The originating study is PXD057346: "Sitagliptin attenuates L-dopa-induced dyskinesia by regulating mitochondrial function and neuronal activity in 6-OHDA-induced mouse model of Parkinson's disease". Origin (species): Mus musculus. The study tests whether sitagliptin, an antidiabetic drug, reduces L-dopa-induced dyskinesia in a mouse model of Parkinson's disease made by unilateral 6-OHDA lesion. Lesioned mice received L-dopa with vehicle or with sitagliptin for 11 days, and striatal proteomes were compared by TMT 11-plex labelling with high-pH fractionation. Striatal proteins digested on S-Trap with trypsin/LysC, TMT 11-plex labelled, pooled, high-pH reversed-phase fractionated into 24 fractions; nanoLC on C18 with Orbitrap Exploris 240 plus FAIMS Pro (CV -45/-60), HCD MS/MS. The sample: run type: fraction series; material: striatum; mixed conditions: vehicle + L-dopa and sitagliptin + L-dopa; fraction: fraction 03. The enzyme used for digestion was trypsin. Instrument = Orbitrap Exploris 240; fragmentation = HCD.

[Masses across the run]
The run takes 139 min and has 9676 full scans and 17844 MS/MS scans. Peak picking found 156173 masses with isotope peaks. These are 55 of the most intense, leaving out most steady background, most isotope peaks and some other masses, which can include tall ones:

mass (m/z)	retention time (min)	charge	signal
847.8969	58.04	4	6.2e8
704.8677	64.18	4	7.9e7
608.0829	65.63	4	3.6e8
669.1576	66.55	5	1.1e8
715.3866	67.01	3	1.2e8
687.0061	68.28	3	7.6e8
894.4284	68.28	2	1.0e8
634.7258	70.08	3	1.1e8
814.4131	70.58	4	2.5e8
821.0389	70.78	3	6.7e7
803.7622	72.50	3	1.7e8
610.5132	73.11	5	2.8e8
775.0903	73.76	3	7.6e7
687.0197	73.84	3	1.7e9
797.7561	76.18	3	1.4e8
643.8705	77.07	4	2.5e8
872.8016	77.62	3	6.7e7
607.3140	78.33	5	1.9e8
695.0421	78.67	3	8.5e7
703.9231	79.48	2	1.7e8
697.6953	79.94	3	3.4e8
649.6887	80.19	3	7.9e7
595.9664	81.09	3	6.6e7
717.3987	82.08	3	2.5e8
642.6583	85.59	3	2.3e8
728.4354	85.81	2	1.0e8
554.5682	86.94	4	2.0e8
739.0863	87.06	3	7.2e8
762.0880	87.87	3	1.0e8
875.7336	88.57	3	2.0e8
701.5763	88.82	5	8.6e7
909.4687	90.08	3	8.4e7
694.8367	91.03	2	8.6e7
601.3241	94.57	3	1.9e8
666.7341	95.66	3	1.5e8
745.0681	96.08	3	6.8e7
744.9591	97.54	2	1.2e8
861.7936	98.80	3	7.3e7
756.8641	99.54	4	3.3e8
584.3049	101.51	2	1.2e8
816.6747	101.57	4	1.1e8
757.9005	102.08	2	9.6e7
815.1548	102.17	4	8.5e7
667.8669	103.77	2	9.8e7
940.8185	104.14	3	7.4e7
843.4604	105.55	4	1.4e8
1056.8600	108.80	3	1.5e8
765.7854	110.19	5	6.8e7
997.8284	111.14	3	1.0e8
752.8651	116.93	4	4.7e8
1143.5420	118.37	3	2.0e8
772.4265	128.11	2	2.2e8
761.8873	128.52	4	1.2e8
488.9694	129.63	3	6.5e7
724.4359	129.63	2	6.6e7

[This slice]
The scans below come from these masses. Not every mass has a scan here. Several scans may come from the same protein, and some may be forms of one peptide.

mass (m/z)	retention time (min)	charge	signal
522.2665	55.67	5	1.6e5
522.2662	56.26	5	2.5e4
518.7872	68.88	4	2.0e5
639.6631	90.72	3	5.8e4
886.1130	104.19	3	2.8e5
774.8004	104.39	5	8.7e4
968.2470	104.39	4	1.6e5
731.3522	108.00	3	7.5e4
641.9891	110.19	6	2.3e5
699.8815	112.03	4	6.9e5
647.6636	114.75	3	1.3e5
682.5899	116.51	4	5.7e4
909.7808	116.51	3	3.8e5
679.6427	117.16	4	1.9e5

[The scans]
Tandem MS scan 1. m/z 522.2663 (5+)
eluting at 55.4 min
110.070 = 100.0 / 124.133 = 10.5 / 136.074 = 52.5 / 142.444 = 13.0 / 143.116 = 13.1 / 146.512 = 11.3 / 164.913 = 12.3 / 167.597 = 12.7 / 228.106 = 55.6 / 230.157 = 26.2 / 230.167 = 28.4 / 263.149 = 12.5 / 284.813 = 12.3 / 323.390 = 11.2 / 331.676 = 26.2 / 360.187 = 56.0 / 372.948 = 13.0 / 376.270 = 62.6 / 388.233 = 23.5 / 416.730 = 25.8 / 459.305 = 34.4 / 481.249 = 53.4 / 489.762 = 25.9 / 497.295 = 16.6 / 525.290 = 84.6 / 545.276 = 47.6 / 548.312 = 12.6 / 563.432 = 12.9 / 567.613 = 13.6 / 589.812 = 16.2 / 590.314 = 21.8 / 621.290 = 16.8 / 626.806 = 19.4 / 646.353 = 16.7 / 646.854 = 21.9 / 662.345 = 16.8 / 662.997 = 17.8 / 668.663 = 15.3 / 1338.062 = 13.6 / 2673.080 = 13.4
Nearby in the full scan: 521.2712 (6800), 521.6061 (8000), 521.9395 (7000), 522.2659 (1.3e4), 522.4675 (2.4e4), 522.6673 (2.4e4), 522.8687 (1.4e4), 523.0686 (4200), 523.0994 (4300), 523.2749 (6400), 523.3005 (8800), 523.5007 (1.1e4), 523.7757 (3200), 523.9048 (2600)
Putative peptide: [TMT6plex]-ASHHGLEQYLSRFEEAM[Oxidation]K[TMT6plex] - 99%
Peak identities: 110.070 (H immonium) | 136.074 (Y immonium) | 230.167 (tag ion) | 263.149 (b3²⁺) | 331.676 (b4²⁺) | 360.187 (b5²⁺) | 376.270 (y1) | 388.233 (b2) | 416.730 (b6²⁺) | 459.305 (y2-CH4SO) | 481.249 (b7²⁺) | 497.295 (a3) | 525.290 (b3) | 545.276 (b8²⁺) | 626.806 (b9²⁺) | 662.345 (b4)

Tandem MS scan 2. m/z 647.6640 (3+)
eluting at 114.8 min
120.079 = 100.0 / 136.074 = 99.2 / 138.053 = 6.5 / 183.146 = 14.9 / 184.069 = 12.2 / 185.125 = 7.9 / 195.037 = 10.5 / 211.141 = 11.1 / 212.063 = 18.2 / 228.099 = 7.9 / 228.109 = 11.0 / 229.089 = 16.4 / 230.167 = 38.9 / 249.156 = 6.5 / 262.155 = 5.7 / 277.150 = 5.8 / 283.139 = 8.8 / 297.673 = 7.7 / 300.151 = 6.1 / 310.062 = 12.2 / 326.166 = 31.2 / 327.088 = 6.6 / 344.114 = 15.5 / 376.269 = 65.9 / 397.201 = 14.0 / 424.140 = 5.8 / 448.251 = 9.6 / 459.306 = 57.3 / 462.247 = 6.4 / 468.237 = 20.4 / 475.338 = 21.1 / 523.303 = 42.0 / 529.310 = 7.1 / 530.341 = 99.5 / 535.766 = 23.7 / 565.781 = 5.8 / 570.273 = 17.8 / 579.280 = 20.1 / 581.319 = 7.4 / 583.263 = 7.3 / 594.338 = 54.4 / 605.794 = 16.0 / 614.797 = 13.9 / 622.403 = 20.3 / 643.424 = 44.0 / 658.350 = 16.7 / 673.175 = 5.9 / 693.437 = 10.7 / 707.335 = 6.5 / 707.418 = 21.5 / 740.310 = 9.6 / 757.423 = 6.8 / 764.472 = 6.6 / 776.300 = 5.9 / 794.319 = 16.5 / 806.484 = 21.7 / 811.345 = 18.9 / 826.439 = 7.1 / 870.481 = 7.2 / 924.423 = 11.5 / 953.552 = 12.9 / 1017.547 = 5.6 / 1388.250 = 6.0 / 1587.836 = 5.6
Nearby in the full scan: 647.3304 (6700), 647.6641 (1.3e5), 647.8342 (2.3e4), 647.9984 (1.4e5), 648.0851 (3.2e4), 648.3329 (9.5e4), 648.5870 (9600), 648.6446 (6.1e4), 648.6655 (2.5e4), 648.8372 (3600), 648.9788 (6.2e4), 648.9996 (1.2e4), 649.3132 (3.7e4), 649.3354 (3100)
Putative peptide: NNDPLDAAIFYLAM[Oxidation]K[TMT6plex] - 99%
Peak identities: 120.079 (F immonium) | 136.074 (Y immonium) | 212.063 (b2-NH3) | 229.089 (b2) | 230.167 (tag ion) | 262.155 (y2²⁺) | 297.673 (y3²⁺) | 300.151 (internal LDA) | 326.166 (internal DPL) | 327.088 (b3-NH3) | 344.114 (b3) | 376.269 (y1) | 397.201 (internal PLDA) | 424.140 (b4-NH3) | 459.306 (y2-CH4SO) | 468.237 (internal PLDAA) | 523.303 (y2) | 530.341 (y3-CH4SO) | 581.319 (internal PLDAAI) | 594.338 (y3) | 643.424 (y4-CH4SO) | 707.418 (y4) | 740.310 (b7) | 794.319 (b8-NH3) | 806.484 (y5-CH4SO) | 811.345 (b8) | 870.481 (y5) | 924.423 (b9) | 953.552 (y6-CH4SO) | 1017.547 (y6)

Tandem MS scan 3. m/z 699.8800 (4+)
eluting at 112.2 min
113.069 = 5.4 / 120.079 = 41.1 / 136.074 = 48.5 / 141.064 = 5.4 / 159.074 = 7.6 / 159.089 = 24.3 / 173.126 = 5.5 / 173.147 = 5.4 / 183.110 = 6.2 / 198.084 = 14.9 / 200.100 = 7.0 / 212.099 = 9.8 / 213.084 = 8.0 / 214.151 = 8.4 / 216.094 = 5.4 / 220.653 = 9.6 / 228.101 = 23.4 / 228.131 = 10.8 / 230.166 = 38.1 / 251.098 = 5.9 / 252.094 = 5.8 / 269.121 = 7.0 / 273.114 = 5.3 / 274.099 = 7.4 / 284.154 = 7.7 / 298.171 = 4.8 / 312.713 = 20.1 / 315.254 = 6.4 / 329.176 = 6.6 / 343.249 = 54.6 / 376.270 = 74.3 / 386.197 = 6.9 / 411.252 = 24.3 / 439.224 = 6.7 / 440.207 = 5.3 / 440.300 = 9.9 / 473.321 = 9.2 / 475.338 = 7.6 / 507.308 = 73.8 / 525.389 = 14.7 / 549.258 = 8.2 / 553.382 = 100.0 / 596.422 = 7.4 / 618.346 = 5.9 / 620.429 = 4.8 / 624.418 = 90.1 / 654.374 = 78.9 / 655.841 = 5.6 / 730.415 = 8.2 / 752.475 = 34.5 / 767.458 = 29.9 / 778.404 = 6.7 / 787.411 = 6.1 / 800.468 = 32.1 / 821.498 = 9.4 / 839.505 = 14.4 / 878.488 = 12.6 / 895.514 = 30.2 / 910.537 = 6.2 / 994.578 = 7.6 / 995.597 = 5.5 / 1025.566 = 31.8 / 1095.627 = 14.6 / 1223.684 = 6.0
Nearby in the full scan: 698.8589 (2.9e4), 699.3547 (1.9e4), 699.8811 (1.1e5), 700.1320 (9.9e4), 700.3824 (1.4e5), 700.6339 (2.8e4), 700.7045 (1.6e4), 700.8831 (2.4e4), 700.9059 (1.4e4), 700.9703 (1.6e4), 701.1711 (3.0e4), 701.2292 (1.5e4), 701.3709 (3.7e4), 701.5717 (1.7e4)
Putative peptide: [TMT6plex]-LPLAQSADYGTNLQTVQLFMK[TMT6plex] - 99%
Peak identities: 120.079 (F immonium) | 136.074 (Y immonium) | 141.064 (internal SA-H2O) | 159.074 (internal SA) | 198.084 (internal QS-H2O) | 200.100 (internal AQ) | 216.094 (internal QS) | 228.131 (internal NL) | 230.166 (tag ion) | 273.114 (internal GTN) | 274.099 (internal SAD) | 315.254 (a1) | 329.176 (internal TNL) | 343.249 (b1) | 376.270 (y1) | 386.197 (internal GTNL) | 440.300 (b2) | 507.308 (y2) | 525.389 (a3) | 553.382 (b3) | 596.422 (a4) | 624.418 (b4) | 654.374 (y3) | 752.475 (b5) | 767.458 (y4) | 821.498 (b6-H2O) | 839.505 (b6) | 878.488 (y5-NH3) | 895.514 (y5) | 910.537 (b7) | 994.578 (y6) | 1025.566 (b8) | 1095.627 (y7) | 1223.684 (y8)

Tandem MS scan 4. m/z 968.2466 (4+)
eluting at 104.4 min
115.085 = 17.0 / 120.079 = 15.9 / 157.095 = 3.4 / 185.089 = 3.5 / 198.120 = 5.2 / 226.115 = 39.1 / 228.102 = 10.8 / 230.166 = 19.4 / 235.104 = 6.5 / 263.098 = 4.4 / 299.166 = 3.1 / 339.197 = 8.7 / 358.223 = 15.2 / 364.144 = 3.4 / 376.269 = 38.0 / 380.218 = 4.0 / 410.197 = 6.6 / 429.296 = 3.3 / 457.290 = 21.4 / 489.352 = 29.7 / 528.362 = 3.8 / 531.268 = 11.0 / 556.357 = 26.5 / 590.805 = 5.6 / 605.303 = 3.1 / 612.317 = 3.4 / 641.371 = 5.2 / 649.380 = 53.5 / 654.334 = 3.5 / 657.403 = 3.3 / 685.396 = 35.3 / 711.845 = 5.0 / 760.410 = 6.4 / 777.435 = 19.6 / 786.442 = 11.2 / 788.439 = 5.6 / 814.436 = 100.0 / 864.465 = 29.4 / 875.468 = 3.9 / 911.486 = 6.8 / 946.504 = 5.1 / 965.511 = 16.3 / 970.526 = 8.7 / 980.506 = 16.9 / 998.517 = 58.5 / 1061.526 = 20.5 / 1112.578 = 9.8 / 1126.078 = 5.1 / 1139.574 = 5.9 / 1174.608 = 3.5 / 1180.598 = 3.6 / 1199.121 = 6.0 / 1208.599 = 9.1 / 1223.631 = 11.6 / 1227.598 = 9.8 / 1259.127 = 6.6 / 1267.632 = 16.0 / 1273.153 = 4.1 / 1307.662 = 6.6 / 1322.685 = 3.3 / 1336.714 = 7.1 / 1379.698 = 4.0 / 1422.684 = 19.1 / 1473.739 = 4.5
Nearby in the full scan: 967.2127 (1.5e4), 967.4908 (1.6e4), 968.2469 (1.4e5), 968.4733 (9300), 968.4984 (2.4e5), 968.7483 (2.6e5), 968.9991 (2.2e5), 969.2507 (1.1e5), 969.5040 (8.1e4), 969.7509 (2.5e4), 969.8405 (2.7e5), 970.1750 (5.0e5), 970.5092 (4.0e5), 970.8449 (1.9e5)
Putative peptide: [TMT6plex]-QVVEEPSPQLPADK[TMT6plex]FSADFVDFTSQC[Carbamidomethyl]LK[TMT6plex] - 99%
Peak identities: 120.079 (F immonium) | 157.095 (internal PS-CO) | 185.089 (internal PS) | 198.120 (internal PQ-CO) | 226.115 (internal PQ) | 230.166 (tag ion) | 235.104 (internal FS) | 263.098 (internal DF) | 339.197 (internal PQL) | 358.223 (b1) | 364.144 (internal DFT) | 376.269 (y1) | 410.197 (internal PSPQ) | 429.296 (a2) | 457.290 (b2) | 489.352 (y2) | 528.362 (a3) | 556.357 (b3) | 605.303 (y8-H2O²⁺) | 641.371 (internal PADK[TMT6plex]) | 649.380 (y3) | 657.403 (a4) | 685.396 (b4) | 760.410 (y4-NH3) | 777.435 (y4) | 786.442 (a5) | 788.439 (internal PADK[TMT6plex]F) | 814.436 (b5) | 864.465 (y5) | 875.468 (internal PADK[TMT6plex]FS) | 911.486 (b6) | 965.511 (y6) | 970.526 (a7) | 980.506 (b7-H2O) | 998.517 (b7) | 1112.578 (y7) | 1126.078 (y15²⁺) | 1199.121 (b18²⁺) | 1223.631 (b9) | 1227.598 (y8) | 1259.127 (y18-NH3²⁺) | 1267.632 (y18²⁺) | 1336.714 (b10) | 1379.698 (b21²⁺) | 1473.739 (y10)

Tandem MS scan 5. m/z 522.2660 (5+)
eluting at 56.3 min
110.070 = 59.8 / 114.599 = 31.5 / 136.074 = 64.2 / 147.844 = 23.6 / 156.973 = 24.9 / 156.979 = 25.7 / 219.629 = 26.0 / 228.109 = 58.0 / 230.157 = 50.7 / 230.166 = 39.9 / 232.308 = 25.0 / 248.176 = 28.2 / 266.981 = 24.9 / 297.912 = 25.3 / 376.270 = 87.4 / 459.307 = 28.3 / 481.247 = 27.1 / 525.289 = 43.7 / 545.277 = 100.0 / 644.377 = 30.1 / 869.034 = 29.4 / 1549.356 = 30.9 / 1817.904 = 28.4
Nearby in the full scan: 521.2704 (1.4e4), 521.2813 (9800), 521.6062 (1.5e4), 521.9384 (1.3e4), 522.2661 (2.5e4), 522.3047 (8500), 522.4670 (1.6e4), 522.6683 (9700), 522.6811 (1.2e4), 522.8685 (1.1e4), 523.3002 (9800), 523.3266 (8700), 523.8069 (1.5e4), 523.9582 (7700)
Same precursor as scan 1. Shared peaks include that scan's b3, b7²⁺, b8²⁺ and y1.
Putative peptide: [TMT6plex]-ASHHGLEQYLSRFEEAM[Oxidation]K[TMT6plex] - 60%
Peak identities: 110.070 (H immonium) | 136.074 (Y immonium) | 376.270 (y1) | 481.247 (b7²⁺) | 525.289 (b3) | 545.277 (b8²⁺)

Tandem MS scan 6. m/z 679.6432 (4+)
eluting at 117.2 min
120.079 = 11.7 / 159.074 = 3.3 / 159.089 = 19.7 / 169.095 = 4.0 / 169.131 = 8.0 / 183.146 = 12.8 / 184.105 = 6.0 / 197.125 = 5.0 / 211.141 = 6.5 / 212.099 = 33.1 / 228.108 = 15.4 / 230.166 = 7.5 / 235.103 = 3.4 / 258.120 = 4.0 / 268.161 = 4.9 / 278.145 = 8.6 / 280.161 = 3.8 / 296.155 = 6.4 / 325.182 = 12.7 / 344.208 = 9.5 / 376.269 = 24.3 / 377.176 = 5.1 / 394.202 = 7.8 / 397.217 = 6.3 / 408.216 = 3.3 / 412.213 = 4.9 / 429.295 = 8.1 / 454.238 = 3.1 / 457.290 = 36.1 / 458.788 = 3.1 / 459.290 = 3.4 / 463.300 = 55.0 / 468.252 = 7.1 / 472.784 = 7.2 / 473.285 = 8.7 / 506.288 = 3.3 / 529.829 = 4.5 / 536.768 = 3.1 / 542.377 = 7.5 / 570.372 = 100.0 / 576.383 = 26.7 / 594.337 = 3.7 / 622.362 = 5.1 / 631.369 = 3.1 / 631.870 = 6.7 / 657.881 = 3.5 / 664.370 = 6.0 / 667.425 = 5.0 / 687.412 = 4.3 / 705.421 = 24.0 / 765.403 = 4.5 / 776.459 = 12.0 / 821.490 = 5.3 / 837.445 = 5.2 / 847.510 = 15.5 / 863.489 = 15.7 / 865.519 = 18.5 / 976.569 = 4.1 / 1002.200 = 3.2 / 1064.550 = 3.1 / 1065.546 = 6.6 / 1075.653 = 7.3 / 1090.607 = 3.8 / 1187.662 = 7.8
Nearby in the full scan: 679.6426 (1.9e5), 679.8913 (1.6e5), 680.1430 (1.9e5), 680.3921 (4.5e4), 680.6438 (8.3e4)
Putative peptide: [TMT6plex]-NILPPTPIWAPVPNLSAELSK[TMT6plex] - 99%
Peak identities: 159.074 (internal SA) | 159.089 (W immonium) | 169.095 (internal AP) | 169.131 (internal PV-CO) | 183.146 (internal LP-CO) | 184.105 (internal PN-CO) | 197.125 (internal PV) | 211.141 (internal LP) | 212.099 (internal PN) | 230.166 (tag ion) | 258.120 (internal WA) | 268.161 (internal APV) | 278.145 (internal PPT-H2O) | 296.155 (internal PPT) | 325.182 (internal PNL) | 344.208 (b1) | 376.269 (y1) | 397.217 (internal PIW) | 408.216 (internal PVPN) | 412.213 (internal PNLS) | 429.295 (a2) | 454.238 (internal WAPV) | 457.290 (b2) | 463.300 (y2) | 468.252 (internal PIWA) | 506.288 (internal PPTPI) | 542.377 (a3) | 570.372 (b3) | 576.383 (y3) | 594.337 (y9²⁺) | 664.370 (internal PIWAPV) | 667.425 (b4) | 687.412 (y4-H2O) | 705.421 (y4) | 776.459 (y5) | 847.510 (b6-H2O) | 863.489 (y6) | 865.519 (b6) | 976.569 (y7) | 1075.653 (b8) | 1090.607 (y8) | 1187.662 (y9)

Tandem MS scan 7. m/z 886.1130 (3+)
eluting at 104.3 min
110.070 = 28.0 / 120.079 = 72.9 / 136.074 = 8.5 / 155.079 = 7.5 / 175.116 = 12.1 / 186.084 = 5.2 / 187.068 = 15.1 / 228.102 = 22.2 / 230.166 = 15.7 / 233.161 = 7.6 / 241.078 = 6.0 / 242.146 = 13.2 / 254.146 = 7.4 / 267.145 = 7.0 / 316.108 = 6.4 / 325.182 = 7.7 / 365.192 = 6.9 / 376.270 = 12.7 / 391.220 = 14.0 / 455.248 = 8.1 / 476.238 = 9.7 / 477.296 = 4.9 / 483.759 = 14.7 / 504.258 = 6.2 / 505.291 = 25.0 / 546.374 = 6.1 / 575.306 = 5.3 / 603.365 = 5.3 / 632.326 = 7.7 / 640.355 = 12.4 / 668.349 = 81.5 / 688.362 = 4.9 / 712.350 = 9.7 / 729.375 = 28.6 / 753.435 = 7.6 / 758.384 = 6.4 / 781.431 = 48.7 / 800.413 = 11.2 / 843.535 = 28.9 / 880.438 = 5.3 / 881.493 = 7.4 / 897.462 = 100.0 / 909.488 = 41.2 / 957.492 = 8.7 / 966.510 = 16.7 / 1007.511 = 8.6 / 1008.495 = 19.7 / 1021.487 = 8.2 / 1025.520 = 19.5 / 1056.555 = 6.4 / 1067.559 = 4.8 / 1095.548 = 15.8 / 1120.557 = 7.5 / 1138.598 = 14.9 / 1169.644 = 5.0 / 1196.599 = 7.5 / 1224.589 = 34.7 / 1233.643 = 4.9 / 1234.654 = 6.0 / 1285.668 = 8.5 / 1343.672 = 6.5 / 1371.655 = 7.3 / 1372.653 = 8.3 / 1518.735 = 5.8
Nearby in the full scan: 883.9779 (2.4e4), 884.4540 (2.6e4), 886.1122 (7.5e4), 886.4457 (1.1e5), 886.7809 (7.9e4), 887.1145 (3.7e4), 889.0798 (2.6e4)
Putative peptide: [TMT6plex]-GAFYLQGEEFFIQPAPGVATER - 99%
Peak identities: 120.079 (F immonium) | 136.074 (Y immonium) | 155.079 (internal PG) | 175.116 (y1) | 186.084 (internal QG) | 187.068 (internal GE) | 230.166 (tag ion) | 242.146 (internal LQ) | 254.146 (internal PGV) | 316.108 (internal GEE) | 325.182 (internal APGV) | 365.192 (y7²⁺) | 476.238 (y4) | 477.296 (a3) | 504.258 (y10-H2O²⁺) | 505.291 (b3) | 575.306 (y5) | 632.326 (y6) | 640.355 (a4) | 668.349 (b4) | 712.350 (y7-NH3) | 729.375 (y7) | 753.435 (a5) | 781.431 (b5) | 800.413 (y8) | 880.438 (precursor-NH3³⁺) | 881.493 (a6) | 897.462 (y9) | 909.488 (b6) | 966.510 (b7) | 1007.511 (y10-H2O) | 1008.495 (y10-NH3) | 1025.520 (y10) | 1067.559 (a8) | 1095.548 (b8) | 1138.598 (y11) | 1196.599 (a9) | 1224.589 (b9) | 1285.668 (y12) | 1371.655 (b10) | 1372.653 (b10+i)

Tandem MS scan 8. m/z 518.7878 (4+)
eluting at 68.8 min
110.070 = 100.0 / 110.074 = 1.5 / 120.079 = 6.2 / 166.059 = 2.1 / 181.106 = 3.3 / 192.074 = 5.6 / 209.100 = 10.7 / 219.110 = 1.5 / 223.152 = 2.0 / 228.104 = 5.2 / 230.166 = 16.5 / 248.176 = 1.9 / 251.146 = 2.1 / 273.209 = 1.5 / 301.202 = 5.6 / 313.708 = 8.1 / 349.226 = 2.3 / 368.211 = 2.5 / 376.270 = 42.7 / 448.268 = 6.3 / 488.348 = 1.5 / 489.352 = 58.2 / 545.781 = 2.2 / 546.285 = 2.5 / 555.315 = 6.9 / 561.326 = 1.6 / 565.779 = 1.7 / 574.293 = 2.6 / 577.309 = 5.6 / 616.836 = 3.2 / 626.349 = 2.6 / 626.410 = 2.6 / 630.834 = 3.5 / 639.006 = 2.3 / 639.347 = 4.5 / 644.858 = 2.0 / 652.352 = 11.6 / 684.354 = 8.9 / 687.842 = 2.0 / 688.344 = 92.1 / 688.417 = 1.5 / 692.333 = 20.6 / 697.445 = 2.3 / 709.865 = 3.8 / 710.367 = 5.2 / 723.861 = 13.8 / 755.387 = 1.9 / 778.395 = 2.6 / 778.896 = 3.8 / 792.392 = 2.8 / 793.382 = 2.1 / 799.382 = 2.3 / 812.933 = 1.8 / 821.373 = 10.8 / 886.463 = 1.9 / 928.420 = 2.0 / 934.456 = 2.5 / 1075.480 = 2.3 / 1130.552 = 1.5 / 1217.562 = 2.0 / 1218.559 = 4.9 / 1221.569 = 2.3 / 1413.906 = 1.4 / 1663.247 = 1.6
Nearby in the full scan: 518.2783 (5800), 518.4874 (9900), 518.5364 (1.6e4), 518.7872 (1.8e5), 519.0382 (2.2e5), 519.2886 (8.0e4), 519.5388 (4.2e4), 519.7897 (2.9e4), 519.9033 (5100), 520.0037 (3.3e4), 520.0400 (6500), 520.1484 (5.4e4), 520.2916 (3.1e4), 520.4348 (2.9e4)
Putative peptide: [TMT6plex]-AFEDELRGLDAHLK[TMT6plex] - 99%
Peak identities: 110.070 (H immonium) | 120.079 (F immonium) | 181.106 (internal AH-CO) | 209.100 (internal AH) | 223.152 (internal HL-CO) | 230.166 (tag ion) | 251.146 (internal HL) | 273.209 (a1) | 301.202 (b1) | 313.708 (y3²⁺) | 349.226 (y4²⁺) | 376.270 (y1) | 448.268 (b2) | 489.352 (y2) | 545.781 (b7²⁺) | 546.285 (b7²⁺+i) | 561.326 (y8-NH3²⁺) | 565.779 (b8-NH3²⁺) | 574.293 (b8²⁺) | 577.309 (b3) | 626.410 (y3) | 630.834 (b9²⁺) | 688.344 (b10²⁺) | 692.333 (b4) | 697.445 (y4) | 723.861 (b11²⁺) | 792.392 (b12²⁺) | 793.382 (a5) | 812.933 (y12²⁺) | 821.373 (b5) | 886.463 (y13²⁺) | 934.456 (b6) | 1130.552 (b8-NH3)

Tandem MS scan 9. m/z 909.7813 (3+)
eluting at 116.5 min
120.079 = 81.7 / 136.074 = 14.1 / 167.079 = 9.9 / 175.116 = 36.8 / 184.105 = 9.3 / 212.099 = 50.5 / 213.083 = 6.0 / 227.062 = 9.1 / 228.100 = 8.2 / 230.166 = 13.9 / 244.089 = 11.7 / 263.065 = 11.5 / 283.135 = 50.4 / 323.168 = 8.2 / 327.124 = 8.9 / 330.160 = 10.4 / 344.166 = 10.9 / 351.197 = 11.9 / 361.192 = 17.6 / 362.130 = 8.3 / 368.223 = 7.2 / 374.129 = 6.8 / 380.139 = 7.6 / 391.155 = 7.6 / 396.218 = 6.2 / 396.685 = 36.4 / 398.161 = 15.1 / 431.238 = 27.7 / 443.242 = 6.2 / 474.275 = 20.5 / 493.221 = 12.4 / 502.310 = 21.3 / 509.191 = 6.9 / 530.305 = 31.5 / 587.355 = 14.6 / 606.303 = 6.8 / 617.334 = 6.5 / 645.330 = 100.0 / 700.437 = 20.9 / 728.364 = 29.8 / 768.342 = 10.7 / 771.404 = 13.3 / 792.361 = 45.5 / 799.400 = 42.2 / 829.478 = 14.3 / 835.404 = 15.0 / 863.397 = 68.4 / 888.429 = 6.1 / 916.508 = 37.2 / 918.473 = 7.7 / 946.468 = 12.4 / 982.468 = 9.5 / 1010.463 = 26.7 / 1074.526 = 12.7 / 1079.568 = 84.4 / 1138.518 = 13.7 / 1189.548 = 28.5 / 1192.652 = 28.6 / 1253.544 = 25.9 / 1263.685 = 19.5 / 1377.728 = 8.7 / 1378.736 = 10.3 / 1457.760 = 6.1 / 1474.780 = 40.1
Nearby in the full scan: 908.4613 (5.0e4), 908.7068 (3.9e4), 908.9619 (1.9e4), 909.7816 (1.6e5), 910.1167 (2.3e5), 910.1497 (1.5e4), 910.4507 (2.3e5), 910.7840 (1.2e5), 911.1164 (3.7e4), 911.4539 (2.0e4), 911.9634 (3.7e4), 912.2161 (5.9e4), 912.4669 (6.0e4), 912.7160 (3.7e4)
Putative peptide: [TMT6plex]-SNVDM[Oxidation]AFQDPNAIYSELILWR - 99%
Peak identities: 120.079 (F immonium) | 136.074 (Y immonium) | 175.116 (y1) | 184.105 (internal PN-CO) | 212.099 (internal PN) | 213.083 (internal DP) | 230.166 (tag ion) | 244.089 (internal QD) | 263.065 (internal DM[Oxidation]) | 283.135 (internal PNA) | 327.124 (internal DPN) | 330.160 (internal SEL) | 344.166 (y2-NH3) | 361.192 (y2) | 362.130 (internal VDM[Oxidation]) | 380.139 (internal YSE) | 391.155 (internal FQD) | 396.218 (internal PNAI) | 398.161 (internal DPNA) | 431.238 (b2) | 443.242 (internal SELI) | 474.275 (y3) | 493.221 (internal IYSE) | 502.310 (a3) | 530.305 (b3) | 587.355 (y4) | 617.334 (a4) | 645.330 (b4) | 700.437 (y5) | 728.364 (b5-CH4SO) | 792.361 (b5) | 799.400 (b6-CH4SO) | 829.478 (y6) | 835.404 (a6) | 863.397 (b6) | 916.508 (y7) | 946.468 (b7-CH4SO) | 982.468 (a7) | 1010.463 (b7) | 1074.526 (b8-CH4SO) | 1079.568 (y8) | 1138.518 (b8) | 1189.548 (b9-CH4SO) | 1192.652 (y9) | 1253.544 (b9) | 1263.685 (y10) | 1377.728 (y11) | 1378.736 (y11+i) | 1457.760 (y12-NH3) | 1474.780 (y12)

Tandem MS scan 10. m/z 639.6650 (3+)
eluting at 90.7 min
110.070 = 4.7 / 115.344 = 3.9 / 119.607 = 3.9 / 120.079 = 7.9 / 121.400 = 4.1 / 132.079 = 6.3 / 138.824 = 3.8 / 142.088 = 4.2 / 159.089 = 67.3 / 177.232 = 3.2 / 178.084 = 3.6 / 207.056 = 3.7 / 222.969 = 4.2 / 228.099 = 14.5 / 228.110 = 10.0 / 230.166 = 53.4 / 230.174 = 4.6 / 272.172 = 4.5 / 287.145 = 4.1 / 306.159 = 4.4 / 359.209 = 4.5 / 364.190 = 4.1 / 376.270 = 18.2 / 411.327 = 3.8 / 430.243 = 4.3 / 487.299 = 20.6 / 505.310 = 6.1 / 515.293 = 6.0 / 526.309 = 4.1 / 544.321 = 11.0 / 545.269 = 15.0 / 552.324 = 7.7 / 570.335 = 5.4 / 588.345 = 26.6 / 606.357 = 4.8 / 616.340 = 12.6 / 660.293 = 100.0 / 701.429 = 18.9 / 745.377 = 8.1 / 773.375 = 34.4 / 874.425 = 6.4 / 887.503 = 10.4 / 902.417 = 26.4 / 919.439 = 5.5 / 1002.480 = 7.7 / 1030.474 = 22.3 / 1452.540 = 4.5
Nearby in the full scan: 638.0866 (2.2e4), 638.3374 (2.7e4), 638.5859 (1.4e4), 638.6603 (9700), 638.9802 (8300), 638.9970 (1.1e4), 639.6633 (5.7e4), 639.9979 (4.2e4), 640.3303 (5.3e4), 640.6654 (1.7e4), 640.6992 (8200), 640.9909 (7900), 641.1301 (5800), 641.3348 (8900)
Putative peptide: no peptide assigned

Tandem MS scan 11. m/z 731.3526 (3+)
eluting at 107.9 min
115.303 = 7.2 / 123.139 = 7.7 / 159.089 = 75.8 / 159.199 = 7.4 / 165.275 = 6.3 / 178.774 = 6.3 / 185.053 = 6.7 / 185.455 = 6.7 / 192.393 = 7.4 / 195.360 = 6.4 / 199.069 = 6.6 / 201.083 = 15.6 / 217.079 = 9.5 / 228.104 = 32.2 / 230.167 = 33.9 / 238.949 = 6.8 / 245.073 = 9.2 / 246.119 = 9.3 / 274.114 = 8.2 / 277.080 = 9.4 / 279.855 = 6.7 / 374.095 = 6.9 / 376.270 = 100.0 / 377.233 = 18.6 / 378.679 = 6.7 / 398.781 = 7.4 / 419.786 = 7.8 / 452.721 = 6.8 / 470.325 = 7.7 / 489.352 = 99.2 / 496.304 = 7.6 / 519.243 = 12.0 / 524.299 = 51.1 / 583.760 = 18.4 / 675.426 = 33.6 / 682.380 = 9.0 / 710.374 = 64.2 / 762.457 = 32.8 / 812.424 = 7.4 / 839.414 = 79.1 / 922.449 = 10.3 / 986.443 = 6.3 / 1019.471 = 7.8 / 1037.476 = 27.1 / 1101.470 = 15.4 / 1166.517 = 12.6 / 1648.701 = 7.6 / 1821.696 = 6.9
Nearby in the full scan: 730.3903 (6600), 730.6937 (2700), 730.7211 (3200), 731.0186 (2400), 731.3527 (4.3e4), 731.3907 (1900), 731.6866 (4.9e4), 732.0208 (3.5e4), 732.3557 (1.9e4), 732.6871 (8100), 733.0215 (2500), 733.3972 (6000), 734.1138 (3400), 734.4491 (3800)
Putative peptide: [TMT6plex]-FFWEM[Oxidation]DEAESWIK[TMT6plex] - 99%
Peak identities: 159.089 (W immonium) | 199.069 (internal ES-H2O) | 201.083 (internal EA) | 217.079 (internal ES) | 230.167 (tag ion) | 245.073 (internal DE) | 246.119 (internal SW-CO) | 274.114 (internal SW) | 277.080 (internal EM[Oxidation]) | 376.270 (y1) | 377.233 (b1) | 489.352 (y2) | 496.304 (a2) | 524.299 (b2) | 675.426 (y3) | 682.380 (a3) | 710.374 (b3) | 762.457 (y4) | 839.414 (b4) | 922.449 (b5-CH4SO) | 986.443 (b5) | 1037.476 (b6-CH4SO) | 1101.470 (b6) | 1166.517 (b7-CH4SO)

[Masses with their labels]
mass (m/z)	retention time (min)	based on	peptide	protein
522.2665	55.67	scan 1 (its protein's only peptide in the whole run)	[TMT6plex]-ASHHGLEQYLSRFEEAM[Oxidation]K[TMT6plex]	Camlg (rests on one peptide)
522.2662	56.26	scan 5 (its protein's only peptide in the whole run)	[TMT6plex]-ASHHGLEQYLSRFEEAM[Oxidation]K[TMT6plex] (uncertain)	Camlg, if the peptide is right (rests on one peptide)
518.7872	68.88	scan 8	[TMT6plex]-AFEDELRGLDAHLK[TMT6plex]	Sptb
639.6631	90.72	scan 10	not assigned	-
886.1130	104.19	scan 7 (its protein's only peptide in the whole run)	[TMT6plex]-GAFYLQGEEFFIQPAPGVATER	Adamts1 (rests on one peptide)
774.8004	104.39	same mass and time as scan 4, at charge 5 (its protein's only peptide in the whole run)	[TMT6plex]-QVVEEPSPQLPADK[TMT6plex]FSADFVDFTSQC[Carbamidomethyl]LK[TMT6plex]	Map2k6 (rests on one peptide)
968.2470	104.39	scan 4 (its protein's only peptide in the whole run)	[TMT6plex]-QVVEEPSPQLPADK[TMT6plex]FSADFVDFTSQC[Carbamidomethyl]LK[TMT6plex]	Map2k6 (rests on one peptide)
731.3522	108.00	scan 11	[TMT6plex]-FFWEM[Oxidation]DEAESWIK[TMT6plex]	Sptb
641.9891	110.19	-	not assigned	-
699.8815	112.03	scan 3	[TMT6plex]-LPLAQSADYGTNLQTVQLFMK[TMT6plex]	Sptb
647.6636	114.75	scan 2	NNDPLDAAIFYLAM[Oxidation]K[TMT6plex]	Dmxl1
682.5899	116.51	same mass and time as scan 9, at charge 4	[TMT6plex]-SNVDM[Oxidation]AFQDPNAIYSELILWR	Dmxl1
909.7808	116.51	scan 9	[TMT6plex]-SNVDM[Oxidation]AFQDPNAIYSELILWR	Dmxl1
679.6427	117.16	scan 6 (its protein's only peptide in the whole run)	[TMT6plex]-NILPPTPIWAPVPNLSAELSK[TMT6plex]	Sec24b (rests on one peptide)

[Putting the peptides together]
- Scans 2 and 9: 2 peptides of DmX-like protein 1 (Dmxl1, Q6PNC0). These scans cover residues 687-707 and 1631-1645 of its 3013 residues.
- Scans 3, 8 and 11: 3 peptides of Spectrin beta chain, erythrocytic (Sptb, P15508). These scans cover residues 634-646, 673-686 and 1490-1510 of its 2128 residues.